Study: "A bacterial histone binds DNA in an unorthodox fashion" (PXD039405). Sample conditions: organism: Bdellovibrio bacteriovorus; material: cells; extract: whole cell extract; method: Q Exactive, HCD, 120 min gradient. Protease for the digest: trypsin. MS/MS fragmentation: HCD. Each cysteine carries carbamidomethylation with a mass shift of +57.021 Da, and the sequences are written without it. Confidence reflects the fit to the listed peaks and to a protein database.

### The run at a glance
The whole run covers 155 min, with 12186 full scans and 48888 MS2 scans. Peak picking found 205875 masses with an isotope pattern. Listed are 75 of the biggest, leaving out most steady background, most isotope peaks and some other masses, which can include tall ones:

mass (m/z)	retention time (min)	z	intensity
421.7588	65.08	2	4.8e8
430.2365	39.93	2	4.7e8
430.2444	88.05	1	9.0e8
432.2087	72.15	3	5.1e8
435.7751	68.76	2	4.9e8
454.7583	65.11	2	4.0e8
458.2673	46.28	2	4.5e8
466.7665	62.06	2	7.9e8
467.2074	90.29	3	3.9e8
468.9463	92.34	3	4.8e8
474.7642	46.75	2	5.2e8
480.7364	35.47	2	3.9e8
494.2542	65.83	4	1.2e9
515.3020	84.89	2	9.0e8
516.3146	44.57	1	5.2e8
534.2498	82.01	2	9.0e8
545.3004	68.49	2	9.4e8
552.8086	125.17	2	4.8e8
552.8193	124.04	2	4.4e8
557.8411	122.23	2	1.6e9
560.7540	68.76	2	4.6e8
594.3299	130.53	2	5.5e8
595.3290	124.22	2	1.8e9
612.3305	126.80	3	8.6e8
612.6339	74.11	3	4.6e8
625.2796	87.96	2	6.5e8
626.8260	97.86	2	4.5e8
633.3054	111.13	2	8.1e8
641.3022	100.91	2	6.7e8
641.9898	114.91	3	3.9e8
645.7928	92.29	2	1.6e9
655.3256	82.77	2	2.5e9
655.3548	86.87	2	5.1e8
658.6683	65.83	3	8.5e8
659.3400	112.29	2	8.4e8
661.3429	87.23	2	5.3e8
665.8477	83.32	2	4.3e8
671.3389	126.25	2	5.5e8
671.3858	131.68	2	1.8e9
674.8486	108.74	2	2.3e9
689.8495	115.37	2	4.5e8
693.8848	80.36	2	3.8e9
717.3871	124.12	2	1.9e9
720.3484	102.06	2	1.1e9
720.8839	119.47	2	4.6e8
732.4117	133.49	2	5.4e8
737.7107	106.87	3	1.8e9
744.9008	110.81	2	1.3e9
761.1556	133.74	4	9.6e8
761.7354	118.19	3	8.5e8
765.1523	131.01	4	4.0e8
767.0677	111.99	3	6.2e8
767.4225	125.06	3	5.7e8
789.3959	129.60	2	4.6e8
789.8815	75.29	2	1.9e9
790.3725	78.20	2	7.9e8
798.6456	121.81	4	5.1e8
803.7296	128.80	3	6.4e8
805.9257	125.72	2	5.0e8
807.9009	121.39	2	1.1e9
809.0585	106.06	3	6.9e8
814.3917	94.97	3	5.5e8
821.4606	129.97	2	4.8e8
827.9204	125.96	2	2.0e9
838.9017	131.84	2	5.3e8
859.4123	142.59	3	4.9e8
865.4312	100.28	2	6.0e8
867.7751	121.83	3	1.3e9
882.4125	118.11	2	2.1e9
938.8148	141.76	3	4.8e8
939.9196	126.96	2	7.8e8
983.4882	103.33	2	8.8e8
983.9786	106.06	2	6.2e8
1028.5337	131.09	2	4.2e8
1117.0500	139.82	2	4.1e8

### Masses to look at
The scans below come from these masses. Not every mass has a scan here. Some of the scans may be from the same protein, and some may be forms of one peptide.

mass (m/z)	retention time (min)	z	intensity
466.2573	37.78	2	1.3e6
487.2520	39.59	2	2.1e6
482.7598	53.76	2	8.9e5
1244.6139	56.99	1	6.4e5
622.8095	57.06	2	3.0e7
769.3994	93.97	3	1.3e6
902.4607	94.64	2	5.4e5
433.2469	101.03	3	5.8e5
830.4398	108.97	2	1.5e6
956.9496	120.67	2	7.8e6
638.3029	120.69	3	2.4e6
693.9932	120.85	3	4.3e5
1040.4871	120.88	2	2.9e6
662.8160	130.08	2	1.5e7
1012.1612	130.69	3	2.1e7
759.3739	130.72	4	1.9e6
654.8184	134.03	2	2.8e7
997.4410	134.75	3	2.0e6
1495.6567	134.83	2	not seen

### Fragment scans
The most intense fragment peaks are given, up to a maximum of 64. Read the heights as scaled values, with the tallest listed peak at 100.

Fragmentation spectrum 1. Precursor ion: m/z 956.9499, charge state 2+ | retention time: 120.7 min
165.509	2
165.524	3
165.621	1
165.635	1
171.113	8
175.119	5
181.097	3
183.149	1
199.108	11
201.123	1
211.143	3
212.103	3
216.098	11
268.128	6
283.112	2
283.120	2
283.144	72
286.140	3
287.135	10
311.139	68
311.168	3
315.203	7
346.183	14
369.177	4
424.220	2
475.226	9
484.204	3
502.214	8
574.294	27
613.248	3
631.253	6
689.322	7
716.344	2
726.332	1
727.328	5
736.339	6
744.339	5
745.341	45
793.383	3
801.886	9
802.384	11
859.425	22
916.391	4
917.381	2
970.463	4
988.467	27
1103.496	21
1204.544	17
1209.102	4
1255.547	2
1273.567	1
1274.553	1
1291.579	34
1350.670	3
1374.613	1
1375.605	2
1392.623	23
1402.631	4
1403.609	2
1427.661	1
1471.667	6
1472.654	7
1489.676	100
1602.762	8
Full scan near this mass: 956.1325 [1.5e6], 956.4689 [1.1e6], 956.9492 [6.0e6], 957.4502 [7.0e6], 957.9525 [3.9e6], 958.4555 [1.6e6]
Proposed peptide: YFLPTSTDELGDVEGNR [confident]
Protein: Uncharacterized protein (Bd1104, Q6MNX3)
Annotation:
171.113 internal LG
175.119 y_1
181.097 internal PT-H2O
183.149 internal LP-CO
199.108 internal PT
211.143 internal LP
268.128 internal PTS-H2O
283.144 a_2
286.140 internal PTS
311.139 b_2
346.183 y_3
424.220 b_3
475.226 y_4
502.214 internal PTSTD
574.294 y_5
631.253 internal PTSTDE
689.322 y_6
736.339 y_14-H2O^2
745.341 y_14^2
801.886 y_15^2
802.384 y_15^2 M+1
859.425 y_8
970.463 y_9-H2O
988.467 y_9
1103.496 y_10
1204.544 y_11
1273.567 y_12-H2O
1274.553 y_12-NH3
1291.579 y_12
1374.613 y_13-H2O
1375.605 y_13-NH3
1392.623 y_13
1471.667 y_14-H2O
1472.654 y_14-NH3
1489.676 y_14
1602.762 y_15

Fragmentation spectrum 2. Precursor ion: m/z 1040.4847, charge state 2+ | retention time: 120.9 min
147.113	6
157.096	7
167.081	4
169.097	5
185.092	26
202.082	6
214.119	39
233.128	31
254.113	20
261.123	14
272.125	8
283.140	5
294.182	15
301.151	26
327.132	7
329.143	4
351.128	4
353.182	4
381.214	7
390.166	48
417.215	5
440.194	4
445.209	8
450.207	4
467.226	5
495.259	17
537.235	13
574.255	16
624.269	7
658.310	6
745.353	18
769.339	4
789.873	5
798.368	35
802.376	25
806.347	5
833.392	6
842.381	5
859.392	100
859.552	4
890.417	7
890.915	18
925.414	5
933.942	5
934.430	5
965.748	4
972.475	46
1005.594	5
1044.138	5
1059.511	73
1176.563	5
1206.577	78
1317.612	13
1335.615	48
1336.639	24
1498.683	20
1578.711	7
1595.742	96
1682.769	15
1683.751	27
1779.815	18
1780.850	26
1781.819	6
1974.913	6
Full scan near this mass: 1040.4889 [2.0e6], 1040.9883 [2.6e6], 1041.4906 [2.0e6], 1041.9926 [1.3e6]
Proposed peptide: VNSPSPYEFSLGGSYNSFK [confident]
Protein: Uncharacterized protein (Bd1104, Q6MNX3)
Annotation:
147.113 y_1
157.096 internal SP-CO
167.081 internal SP-H2O
185.092 internal SP
202.082 internal NS
214.119 b_2
233.128 internal PY-CO
254.113 internal SPS-H2O
261.123 internal PY
272.125 internal SPS
283.140 b_3-H2O
294.182 y_2
301.151 b_3
381.214 y_3
390.166 internal PYE
445.209 internal PSPY
467.226 b_5-H2O
495.259 y_4
537.235 internal PYEF
574.255 internal PSPYE
624.269 internal PYEFS
658.310 y_5
745.353 b_7
789.873 y_14-NH3^2
798.368 y_14^2
802.376 y_7
842.381 y_8-NH3
859.392 y_8
890.417 y_16^2
925.414 y_17-NH3^2
933.942 y_17^2
972.475 y_9
1059.511 y_10
1206.577 y_11
1317.612 b_13-H2O
1335.615 b_13
1498.683 y_13
1578.711 y_14-NH3
1595.742 y_14
1682.769 y_15
1779.815 y_16

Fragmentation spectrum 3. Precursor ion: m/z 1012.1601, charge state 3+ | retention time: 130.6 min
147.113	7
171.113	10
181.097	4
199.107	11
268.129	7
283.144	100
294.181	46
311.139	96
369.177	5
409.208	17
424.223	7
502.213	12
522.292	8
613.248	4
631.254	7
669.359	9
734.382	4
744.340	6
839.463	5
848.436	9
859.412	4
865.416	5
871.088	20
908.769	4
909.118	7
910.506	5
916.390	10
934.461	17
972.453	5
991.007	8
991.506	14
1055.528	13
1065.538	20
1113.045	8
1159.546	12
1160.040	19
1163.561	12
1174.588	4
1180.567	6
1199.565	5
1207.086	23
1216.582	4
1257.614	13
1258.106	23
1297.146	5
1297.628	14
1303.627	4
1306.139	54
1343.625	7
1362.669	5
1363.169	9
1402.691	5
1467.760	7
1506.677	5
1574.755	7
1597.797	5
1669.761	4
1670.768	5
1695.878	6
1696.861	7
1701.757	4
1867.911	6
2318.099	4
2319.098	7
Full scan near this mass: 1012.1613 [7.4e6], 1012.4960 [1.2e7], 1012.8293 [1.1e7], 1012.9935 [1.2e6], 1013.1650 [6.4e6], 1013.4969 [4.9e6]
Against scan 1, this peptide measures about 1121.57 Da heavier. The peaks in common include that scan's b_2 and b_3. Moved by the same mass, divided by the ion's charge: scan 1's y_3 to 1467.760 (y_13 here), y_5 to 1695.878 (y_15 here), y_14^2 to 1306.139 (y_24^2 here), y_15^2 to 1362.669 (y_25^2 here).
Proposed peptide: YFLPTSTDELGDVEGNRTEAGLFIDFK [confident]
Protein: Uncharacterized protein (Bd1104, Q6MNX3)
Annotation:
147.113 y_1
171.113 internal LG
181.097 internal PT-H2O
199.107 internal PT
283.144 a_2
294.181 y_2
311.139 b_2
409.208 y_3
424.223 b_3
502.213 internal PTSTD
522.292 y_4
631.254 internal PTSTDE
669.359 y_5
734.382 y_13^2
839.463 y_7
848.436 y_15^2
871.088 y_24^3
910.506 y_8
934.461 y_17^2
991.007 y_18^2
991.506 y_18^2 M+1
1055.528 y_19^2
1113.045 y_20^2
1163.561 y_21^2
1207.086 y_22^2
1257.614 y_23^2
1258.106 y_23^2 M+1
1297.628 y_24-NH3^2
1306.139 y_24^2
1362.669 y_25^2
1363.169 y_25^2 M+1
1467.760 y_13
1695.878 y_15
1867.911 y_17

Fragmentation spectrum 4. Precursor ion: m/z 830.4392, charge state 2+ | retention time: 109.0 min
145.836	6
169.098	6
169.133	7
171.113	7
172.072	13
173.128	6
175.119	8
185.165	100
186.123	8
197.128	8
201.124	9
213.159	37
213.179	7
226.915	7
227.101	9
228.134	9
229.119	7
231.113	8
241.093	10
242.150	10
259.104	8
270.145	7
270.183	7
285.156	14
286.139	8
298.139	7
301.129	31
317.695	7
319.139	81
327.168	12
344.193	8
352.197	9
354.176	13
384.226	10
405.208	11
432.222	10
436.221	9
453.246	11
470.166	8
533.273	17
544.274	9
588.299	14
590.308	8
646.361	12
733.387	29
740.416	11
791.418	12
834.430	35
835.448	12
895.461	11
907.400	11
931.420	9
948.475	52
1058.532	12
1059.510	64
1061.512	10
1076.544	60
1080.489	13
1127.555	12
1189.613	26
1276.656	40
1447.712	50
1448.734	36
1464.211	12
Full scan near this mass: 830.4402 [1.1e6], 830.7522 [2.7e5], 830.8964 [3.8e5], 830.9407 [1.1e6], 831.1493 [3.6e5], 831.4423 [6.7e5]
Proposed peptide: VLGNSIQNTSLTLHY [confident]
Protein: Uncharacterized protein (Bd1104, Q6MNX3)
Annotation:
171.113 internal LG
172.072 internal GN
173.128 internal SI-CO
185.165 a_2
201.124 internal SI
213.159 b_2
241.093 internal GNS-H2O
242.150 internal IQ
259.104 internal GNS
270.183 b_3
285.156 internal LGN
301.129 y_2-H2O
319.139 y_2
352.197 internal TLH
384.226 b_4
432.222 y_3
453.246 b_5-H2O
533.273 y_4
646.361 y_5
733.387 y_6
834.430 y_7
948.475 y_8
1058.532 y_9-H2O
1059.510 y_9-NH3
1076.544 y_9
1189.613 y_10
1276.656 y_11
1447.712 y_13

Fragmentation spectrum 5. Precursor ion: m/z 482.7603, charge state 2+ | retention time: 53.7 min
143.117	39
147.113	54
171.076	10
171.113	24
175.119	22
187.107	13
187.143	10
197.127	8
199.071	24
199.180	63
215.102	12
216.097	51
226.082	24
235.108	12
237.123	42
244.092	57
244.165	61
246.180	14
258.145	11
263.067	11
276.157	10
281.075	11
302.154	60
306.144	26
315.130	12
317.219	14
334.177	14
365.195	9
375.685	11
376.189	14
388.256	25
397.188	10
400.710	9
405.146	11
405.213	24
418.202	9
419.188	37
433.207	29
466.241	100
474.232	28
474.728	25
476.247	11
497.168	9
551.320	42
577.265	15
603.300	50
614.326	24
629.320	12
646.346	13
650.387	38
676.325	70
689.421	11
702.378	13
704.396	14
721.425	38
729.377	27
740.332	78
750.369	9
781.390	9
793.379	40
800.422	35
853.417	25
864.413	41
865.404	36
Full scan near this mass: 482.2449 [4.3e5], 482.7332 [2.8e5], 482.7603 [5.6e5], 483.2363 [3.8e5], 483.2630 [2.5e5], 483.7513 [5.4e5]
Proposed peptide: NEAVYAAVK [confident]
Protein: Uncharacterized protein (Bd3668, Q6MH86)
Annotation:
147.113 y_1
216.097 a_2
226.082 b_2-H2O
244.092 b_2
246.180 y_2
306.144 internal YAA
315.130 b_3
317.219 y_3
334.177 internal AVY
388.256 y_4
405.213 internal AVYA
551.320 y_5
577.265 b_5
650.387 y_6
704.396 y_7-NH3
721.425 y_7

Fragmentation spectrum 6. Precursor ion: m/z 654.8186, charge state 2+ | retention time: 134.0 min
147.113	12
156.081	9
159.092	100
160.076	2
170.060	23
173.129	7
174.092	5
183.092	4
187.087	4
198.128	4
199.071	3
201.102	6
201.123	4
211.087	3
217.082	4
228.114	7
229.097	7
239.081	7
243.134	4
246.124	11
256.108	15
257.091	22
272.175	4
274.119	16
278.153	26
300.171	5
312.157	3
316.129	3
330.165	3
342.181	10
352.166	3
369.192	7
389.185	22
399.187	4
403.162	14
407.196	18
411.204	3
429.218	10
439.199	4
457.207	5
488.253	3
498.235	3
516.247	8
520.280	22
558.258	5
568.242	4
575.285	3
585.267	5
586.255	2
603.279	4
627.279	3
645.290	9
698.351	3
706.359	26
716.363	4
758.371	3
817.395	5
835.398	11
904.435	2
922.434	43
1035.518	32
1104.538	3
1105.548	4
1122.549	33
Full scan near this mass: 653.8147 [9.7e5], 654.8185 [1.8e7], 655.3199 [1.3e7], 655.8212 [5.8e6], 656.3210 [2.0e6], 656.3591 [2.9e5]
Proposed peptide: WSLSEWLEMK [confident]
Protein: Uncharacterized protein (Bd1104, Q6MNX3)
Annotation:
147.113 y_1
159.092 W immonium
173.129 internal SL-CO
199.071 internal SE-H2O
201.123 internal SL
217.082 internal SE
243.134 internal LE
246.124 a_2
256.108 b_2-H2O
272.175 internal WL-CO
274.119 b_2
278.153 y_2
300.171 internal WL
312.157 internal LSE-H2O
316.129 internal EW
330.165 internal LSE
369.192 b_3-H2O
389.185 y_3-H2O
403.162 internal SEW
407.196 y_3
516.247 internal LSEW
520.280 y_4
558.258 internal EWLE
575.285 a_5
585.267 b_5-H2O
603.279 b_5
706.359 y_5
817.395 y_6-H2O
835.398 y_6
922.434 y_7
1035.518 y_8
1104.538 y_9-H2O
1105.548 y_9-H2O M+1
1122.549 y_9

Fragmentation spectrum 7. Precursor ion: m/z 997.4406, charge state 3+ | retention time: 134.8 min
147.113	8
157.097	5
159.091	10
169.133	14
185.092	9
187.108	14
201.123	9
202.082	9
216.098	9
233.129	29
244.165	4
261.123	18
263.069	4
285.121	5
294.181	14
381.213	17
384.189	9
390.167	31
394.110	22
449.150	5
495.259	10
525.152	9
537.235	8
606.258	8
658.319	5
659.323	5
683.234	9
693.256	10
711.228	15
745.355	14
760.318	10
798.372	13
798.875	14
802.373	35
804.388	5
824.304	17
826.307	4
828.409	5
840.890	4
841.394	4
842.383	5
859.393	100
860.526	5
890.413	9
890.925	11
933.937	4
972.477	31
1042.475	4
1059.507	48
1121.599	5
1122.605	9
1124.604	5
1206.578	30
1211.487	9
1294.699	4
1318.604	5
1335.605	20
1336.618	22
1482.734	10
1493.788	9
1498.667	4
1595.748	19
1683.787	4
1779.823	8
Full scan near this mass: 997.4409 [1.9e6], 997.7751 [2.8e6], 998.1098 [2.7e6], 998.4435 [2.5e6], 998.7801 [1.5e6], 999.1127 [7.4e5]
Relative to scan 2, the neutral mass is about 910.35 Da heavier. Recurring here: that scan's y_9, y_10, y_11, y_14, y_14^2, y_16, y_16^2 and y_17^2. Moved by the same mass: scan 2's b_3 to 1211.487 (b_10 here).
Proposed peptide: M(ox)MDMWLSVNSPSPYEFSLGGSYNSFK [tentative] / MM(ox)DMWLSVNSPSPYEFSLGGSYNSFK [doubtful]
Protein: Uncharacterized protein (Bd1104, Q6MNX3)
Annotation, assuming the first:
147.113 y_1
157.097 internal SP-CO
159.091 W immonium
185.092 internal SP
187.108 internal SV
201.123 internal LS
202.082 internal NS
233.129 internal PY-CO
261.123 internal PY
294.181 y_2
381.213 y_3
390.167 internal PYE
394.110 b_3
495.259 y_4
525.152 b_4
537.235 internal PYEF
658.319 y_5
683.234 a_5
711.228 b_5
745.355 y_6
760.318 b_6-CH4SO
798.372 y_14^2
798.875 y_14^2 M+1
802.373 y_7
859.393 y_8
890.413 y_16^2
933.937 y_17^2
972.477 y_9
1042.475 y_10-NH3
1059.507 y_10
1206.578 y_11
1211.487 b_10
1318.604 y_12-NH3
1595.748 y_14
1779.823 y_16

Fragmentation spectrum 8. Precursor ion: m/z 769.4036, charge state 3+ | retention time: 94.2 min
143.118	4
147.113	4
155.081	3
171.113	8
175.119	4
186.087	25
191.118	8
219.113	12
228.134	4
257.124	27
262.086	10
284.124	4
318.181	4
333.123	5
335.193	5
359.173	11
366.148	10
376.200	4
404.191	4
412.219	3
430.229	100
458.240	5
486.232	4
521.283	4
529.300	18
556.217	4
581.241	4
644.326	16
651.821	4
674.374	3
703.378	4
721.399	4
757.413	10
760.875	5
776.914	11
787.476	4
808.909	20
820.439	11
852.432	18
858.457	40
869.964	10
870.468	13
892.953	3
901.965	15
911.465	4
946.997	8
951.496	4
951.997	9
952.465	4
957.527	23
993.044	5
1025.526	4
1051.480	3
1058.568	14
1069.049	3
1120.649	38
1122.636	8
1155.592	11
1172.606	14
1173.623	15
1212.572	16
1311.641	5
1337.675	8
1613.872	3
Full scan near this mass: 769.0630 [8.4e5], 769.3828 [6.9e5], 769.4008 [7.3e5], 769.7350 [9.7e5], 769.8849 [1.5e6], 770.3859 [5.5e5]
Proposed peptide: no reliable match

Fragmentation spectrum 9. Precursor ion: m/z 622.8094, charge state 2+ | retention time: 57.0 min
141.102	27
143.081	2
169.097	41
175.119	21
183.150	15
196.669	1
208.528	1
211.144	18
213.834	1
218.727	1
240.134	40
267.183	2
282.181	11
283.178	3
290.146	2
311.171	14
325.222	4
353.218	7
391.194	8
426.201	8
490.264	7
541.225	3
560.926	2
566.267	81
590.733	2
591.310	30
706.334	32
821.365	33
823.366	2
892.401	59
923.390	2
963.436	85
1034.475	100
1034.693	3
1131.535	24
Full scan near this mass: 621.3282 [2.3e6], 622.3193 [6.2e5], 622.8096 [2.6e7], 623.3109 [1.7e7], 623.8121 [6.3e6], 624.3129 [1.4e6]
Proposed peptide: IPAAADDTVTDR [confident]
Protein: Uncharacterized protein (Bd1104, Q6MNX3)
Annotation:
141.102 internal PA-CO
143.081 internal AA
169.097 internal PA
175.119 y_1
183.150 a_2
211.144 b_2
240.134 internal PAA
282.181 b_3
290.146 y_2
311.171 internal PAAA
325.222 a_4
353.218 b_4
391.194 y_3
426.201 internal PAAAD
490.264 y_4
541.225 internal PAAADD
566.267 y_11^2
591.310 y_5
706.334 y_6
821.365 y_7
892.401 y_8
963.436 y_9
1034.475 y_10
1131.535 y_11

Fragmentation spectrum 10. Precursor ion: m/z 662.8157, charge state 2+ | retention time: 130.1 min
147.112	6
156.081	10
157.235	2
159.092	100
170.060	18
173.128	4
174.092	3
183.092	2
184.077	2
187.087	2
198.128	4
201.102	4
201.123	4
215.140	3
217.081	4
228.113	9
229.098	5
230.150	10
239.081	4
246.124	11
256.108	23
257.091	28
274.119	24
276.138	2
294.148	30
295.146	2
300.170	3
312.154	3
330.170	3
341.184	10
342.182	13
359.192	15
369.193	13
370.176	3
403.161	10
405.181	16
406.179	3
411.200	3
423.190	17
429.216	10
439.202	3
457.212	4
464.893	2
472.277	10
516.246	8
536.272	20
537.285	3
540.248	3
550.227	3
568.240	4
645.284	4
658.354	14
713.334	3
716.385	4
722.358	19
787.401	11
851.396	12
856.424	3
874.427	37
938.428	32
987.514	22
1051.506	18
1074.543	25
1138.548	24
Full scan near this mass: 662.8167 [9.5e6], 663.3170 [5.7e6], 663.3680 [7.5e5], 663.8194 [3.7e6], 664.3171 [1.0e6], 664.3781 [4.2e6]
Compared with scan 6, this peptide measures about 15.99 Da heavier. The peaks in common include that scan's b_2 and y_1. Shifted by that mass: scan 6's y_2 to 294.148, y_3 to 423.190, y_4 to 536.272, y_5 to 722.358, y_6 to 851.396.
Proposed peptide: WSLSEWLEM(ox)K [confident]
Protein: Uncharacterized protein (Bd1104, Q6MNX3)
Annotation:
147.112 y_1
159.092 W immonium
173.128 internal SL-CO
201.123 internal SL
217.081 internal SE
230.150 y_2-CH4SO
246.124 a_2
256.108 b_2-H2O
274.119 b_2
276.138 y_2-H2O
294.148 y_2
300.170 internal WL
359.192 y_3-CH4SO
369.193 b_3-H2O
403.161 internal SEW
405.181 y_3-H2O
411.200 internal EWL-H2O
423.190 y_3
429.216 internal EWL
472.277 y_4-CH4SO
516.246 internal LSEW
536.272 y_4
658.354 y_5-CH4SO
722.358 y_5
787.401 y_6-CH4SO
851.396 y_6
874.427 y_7-CH4SO
938.428 y_7
987.514 y_8-CH4SO
1051.506 y_8
1074.543 y_9-CH4SO
1138.548 y_9

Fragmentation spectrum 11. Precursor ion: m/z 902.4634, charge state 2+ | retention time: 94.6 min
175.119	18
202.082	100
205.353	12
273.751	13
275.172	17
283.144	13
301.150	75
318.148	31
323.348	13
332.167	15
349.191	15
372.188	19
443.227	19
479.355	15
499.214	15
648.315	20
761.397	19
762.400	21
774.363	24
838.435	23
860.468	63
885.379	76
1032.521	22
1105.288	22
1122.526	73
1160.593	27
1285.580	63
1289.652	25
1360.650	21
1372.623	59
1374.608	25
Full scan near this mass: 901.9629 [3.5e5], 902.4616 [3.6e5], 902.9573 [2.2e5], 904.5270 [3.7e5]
Proposed peptide: SNVAAAEQTAVLQNMAGK at M+1 [fairly confident]
Protein: Cell division protein FtsX (ftsX, Q6MRC2)
Annotation:
202.082 b_2
275.172 y_3
283.144 b_3-H2O
301.150 b_3
372.188 b_4
443.227 b_5
648.315 y_6
761.397 y_7
762.400 y_7 M+1
860.468 y_8
1289.652 y_12

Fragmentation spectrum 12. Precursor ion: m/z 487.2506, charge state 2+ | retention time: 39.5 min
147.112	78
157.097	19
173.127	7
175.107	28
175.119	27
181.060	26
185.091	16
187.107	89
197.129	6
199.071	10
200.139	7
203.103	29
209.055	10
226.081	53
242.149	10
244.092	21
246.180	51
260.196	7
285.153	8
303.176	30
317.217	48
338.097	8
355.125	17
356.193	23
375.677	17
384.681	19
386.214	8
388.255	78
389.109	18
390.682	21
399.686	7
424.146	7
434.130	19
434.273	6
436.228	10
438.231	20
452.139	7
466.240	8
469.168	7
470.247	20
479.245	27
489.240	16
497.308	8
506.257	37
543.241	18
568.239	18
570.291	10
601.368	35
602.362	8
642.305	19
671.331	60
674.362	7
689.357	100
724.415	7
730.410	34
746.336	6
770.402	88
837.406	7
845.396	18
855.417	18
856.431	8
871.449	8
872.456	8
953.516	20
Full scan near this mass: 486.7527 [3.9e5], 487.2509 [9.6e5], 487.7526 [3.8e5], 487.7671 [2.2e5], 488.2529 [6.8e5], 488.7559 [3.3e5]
Proposed peptide: ENENVAAVK [fairly confident]
Protein: Cell division protein FtsX (ftsX, Q6MRC2)
Annotation:
147.112 y_1
226.081 b_2-H2O
242.149 internal VAA
244.092 b_2
246.180 y_2
285.153 internal NVA
317.217 y_3
355.125 b_3-H2O
356.193 internal NVAA
388.255 y_4
469.168 b_4-H2O
568.239 b_5-H2O
601.368 y_6
730.410 y_7

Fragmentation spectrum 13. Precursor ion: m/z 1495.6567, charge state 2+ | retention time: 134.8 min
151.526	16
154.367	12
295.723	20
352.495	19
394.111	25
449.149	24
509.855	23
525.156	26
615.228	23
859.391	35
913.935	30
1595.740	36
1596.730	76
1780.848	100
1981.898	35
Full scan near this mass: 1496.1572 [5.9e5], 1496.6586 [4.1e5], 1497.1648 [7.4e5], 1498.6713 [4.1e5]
Proposed peptide: M(ox)MDMWLSVNSPSPYEFSLGGSYNSFK [doubtful] / MM(ox)DMWLSVNSPSPYEFSLGGSYNSFK [doubtful]
Protein: Uncharacterized protein (Bd1104, Q6MNX3), if the peptide is right
Annotation, assuming the first:
394.111 b_3
525.156 b_4
859.391 y_8
1595.740 y_14

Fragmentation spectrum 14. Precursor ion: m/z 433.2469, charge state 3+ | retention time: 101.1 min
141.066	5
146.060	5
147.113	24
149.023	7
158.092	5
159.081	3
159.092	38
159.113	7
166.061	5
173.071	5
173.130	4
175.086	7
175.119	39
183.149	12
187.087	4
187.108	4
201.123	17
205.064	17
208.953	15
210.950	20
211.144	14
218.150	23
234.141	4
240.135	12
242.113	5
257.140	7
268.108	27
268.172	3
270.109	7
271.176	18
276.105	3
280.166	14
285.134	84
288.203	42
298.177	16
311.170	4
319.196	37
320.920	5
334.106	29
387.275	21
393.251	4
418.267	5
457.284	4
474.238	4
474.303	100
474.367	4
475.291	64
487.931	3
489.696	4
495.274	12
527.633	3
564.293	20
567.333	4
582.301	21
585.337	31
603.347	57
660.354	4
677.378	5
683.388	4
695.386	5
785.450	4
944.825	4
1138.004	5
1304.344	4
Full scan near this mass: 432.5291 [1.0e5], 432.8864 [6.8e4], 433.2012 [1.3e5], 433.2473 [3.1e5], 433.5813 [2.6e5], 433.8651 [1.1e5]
Proposed peptide: FHPLSLESVIR [confident]
Protein: Uncharacterized protein (Bd3668, Q6MH86)
Annotation:
158.092 y_1-NH3
159.113 internal SV-CO
173.130 internal LS-CO
175.119 y_1
183.149 internal PL-CO
187.108 internal SV
201.123 internal LS
211.144 internal PL
257.140 a_2
271.176 y_2-NH3
280.166 internal PLS-H2O
285.134 b_2
288.203 y_2
298.177 internal PLS
387.275 y_3
474.303 y_4
495.274 b_4
564.293 b_5-H2O
582.301 b_5
585.337 y_5-H2O
603.347 y_5
677.378 b_6-H2O
695.386 b_6
785.450 y_7-H2O

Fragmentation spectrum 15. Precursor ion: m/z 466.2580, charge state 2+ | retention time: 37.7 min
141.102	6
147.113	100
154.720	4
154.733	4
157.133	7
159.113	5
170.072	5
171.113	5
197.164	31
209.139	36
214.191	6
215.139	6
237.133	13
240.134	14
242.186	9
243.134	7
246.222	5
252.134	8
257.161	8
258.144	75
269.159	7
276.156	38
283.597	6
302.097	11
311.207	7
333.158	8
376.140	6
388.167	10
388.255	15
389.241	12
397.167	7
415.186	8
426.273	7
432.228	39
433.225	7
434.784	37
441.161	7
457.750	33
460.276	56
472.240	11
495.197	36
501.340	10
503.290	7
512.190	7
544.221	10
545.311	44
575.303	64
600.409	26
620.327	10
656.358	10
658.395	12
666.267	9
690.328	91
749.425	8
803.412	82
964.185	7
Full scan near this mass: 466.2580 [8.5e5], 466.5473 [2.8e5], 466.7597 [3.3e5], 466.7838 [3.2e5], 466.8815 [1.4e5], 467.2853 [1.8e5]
Proposed peptide: KVEDAELK [tentative] / KVEDALEK [doubtful] / KEVDAELK [doubtful]
Protein: Peptidase M24 (AZI86_05815, A0A150WQ56), if the peptide is right
Annotation, assuming the first:
147.113 y_1
242.186 y_2-H2O
389.241 y_3
460.276 y_4
472.240 b_4
575.303 y_5
803.412 y_7

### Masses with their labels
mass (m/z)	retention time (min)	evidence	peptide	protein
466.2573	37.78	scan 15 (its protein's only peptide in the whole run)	KVEDAELK (uncertain)	Peptidase M24 (A0A150WQ56), if the peptide is right (rests on one peptide)
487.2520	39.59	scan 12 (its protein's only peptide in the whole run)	ENENVAAVK	ftsX (rests on one peptide)
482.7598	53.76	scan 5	NEAVYAAVK	Uncharacterized protein (Q6MH86)
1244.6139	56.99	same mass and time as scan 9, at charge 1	IPAAADDTVTDR	Uncharacterized protein (Q6MNX3)
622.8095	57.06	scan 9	IPAAADDTVTDR	Uncharacterized protein (Q6MNX3)
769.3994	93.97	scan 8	unassigned	-
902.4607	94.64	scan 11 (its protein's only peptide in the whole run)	SNVAAAEQTAVLQNMAGK at M+1	ftsX (rests on one peptide)
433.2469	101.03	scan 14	FHPLSLESVIR	Uncharacterized protein (Q6MH86)
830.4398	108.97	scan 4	VLGNSIQNTSLTLHY	Uncharacterized protein (Q6MNX3)
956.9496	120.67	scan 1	YFLPTSTDELGDVEGNR	Uncharacterized protein (Q6MNX3)
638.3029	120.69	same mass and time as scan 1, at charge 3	YFLPTSTDELGDVEGNR	Uncharacterized protein (Q6MNX3)
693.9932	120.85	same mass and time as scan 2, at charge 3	VNSPSPYEFSLGGSYNSFK	Uncharacterized protein (Q6MNX3)
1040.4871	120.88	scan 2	VNSPSPYEFSLGGSYNSFK	Uncharacterized protein (Q6MNX3)
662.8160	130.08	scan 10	WSLSEWLEM(ox)K	Uncharacterized protein (Q6MNX3)
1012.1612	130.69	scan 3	YFLPTSTDELGDVEGNRTEAGLFIDFK	Uncharacterized protein (Q6MNX3)
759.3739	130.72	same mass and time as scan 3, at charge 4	YFLPTSTDELGDVEGNRTEAGLFIDFK	Uncharacterized protein (Q6MNX3)
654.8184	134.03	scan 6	WSLSEWLEMK	Uncharacterized protein (Q6MNX3)
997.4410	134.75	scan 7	M(ox)MDMWLSVNSPSPYEFSLGGSYNSFK (site uncertain)	Uncharacterized protein (Q6MNX3)
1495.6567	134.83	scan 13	M(ox)MDMWLSVNSPSPYEFSLGGSYNSFK (only a guess)	Uncharacterized protein (Q6MNX3), if the peptide is right

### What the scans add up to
- Scans 1, 2, 3, 4, 6, 7, 9 and 10: 7 peptides of Uncharacterized protein (Bd1104, Q6MNX3). These scans cover residues 80-89, 94-119, 171-185, 221-247 and 264-275 of its 286 residues. Scan 13 may belong here too.
- Scans 5 and 14: 2 peptides of Uncharacterized protein (Bd3668, Q6MH86). These scans cover residues 152-162 and 166-174 of its 332 residues.
- Scans 11 and 12: 2 peptides of Cell division protein FtsX (ftsX, Q6MRC2). These scans cover residues 23-31 and 73-90 of its 250 residues.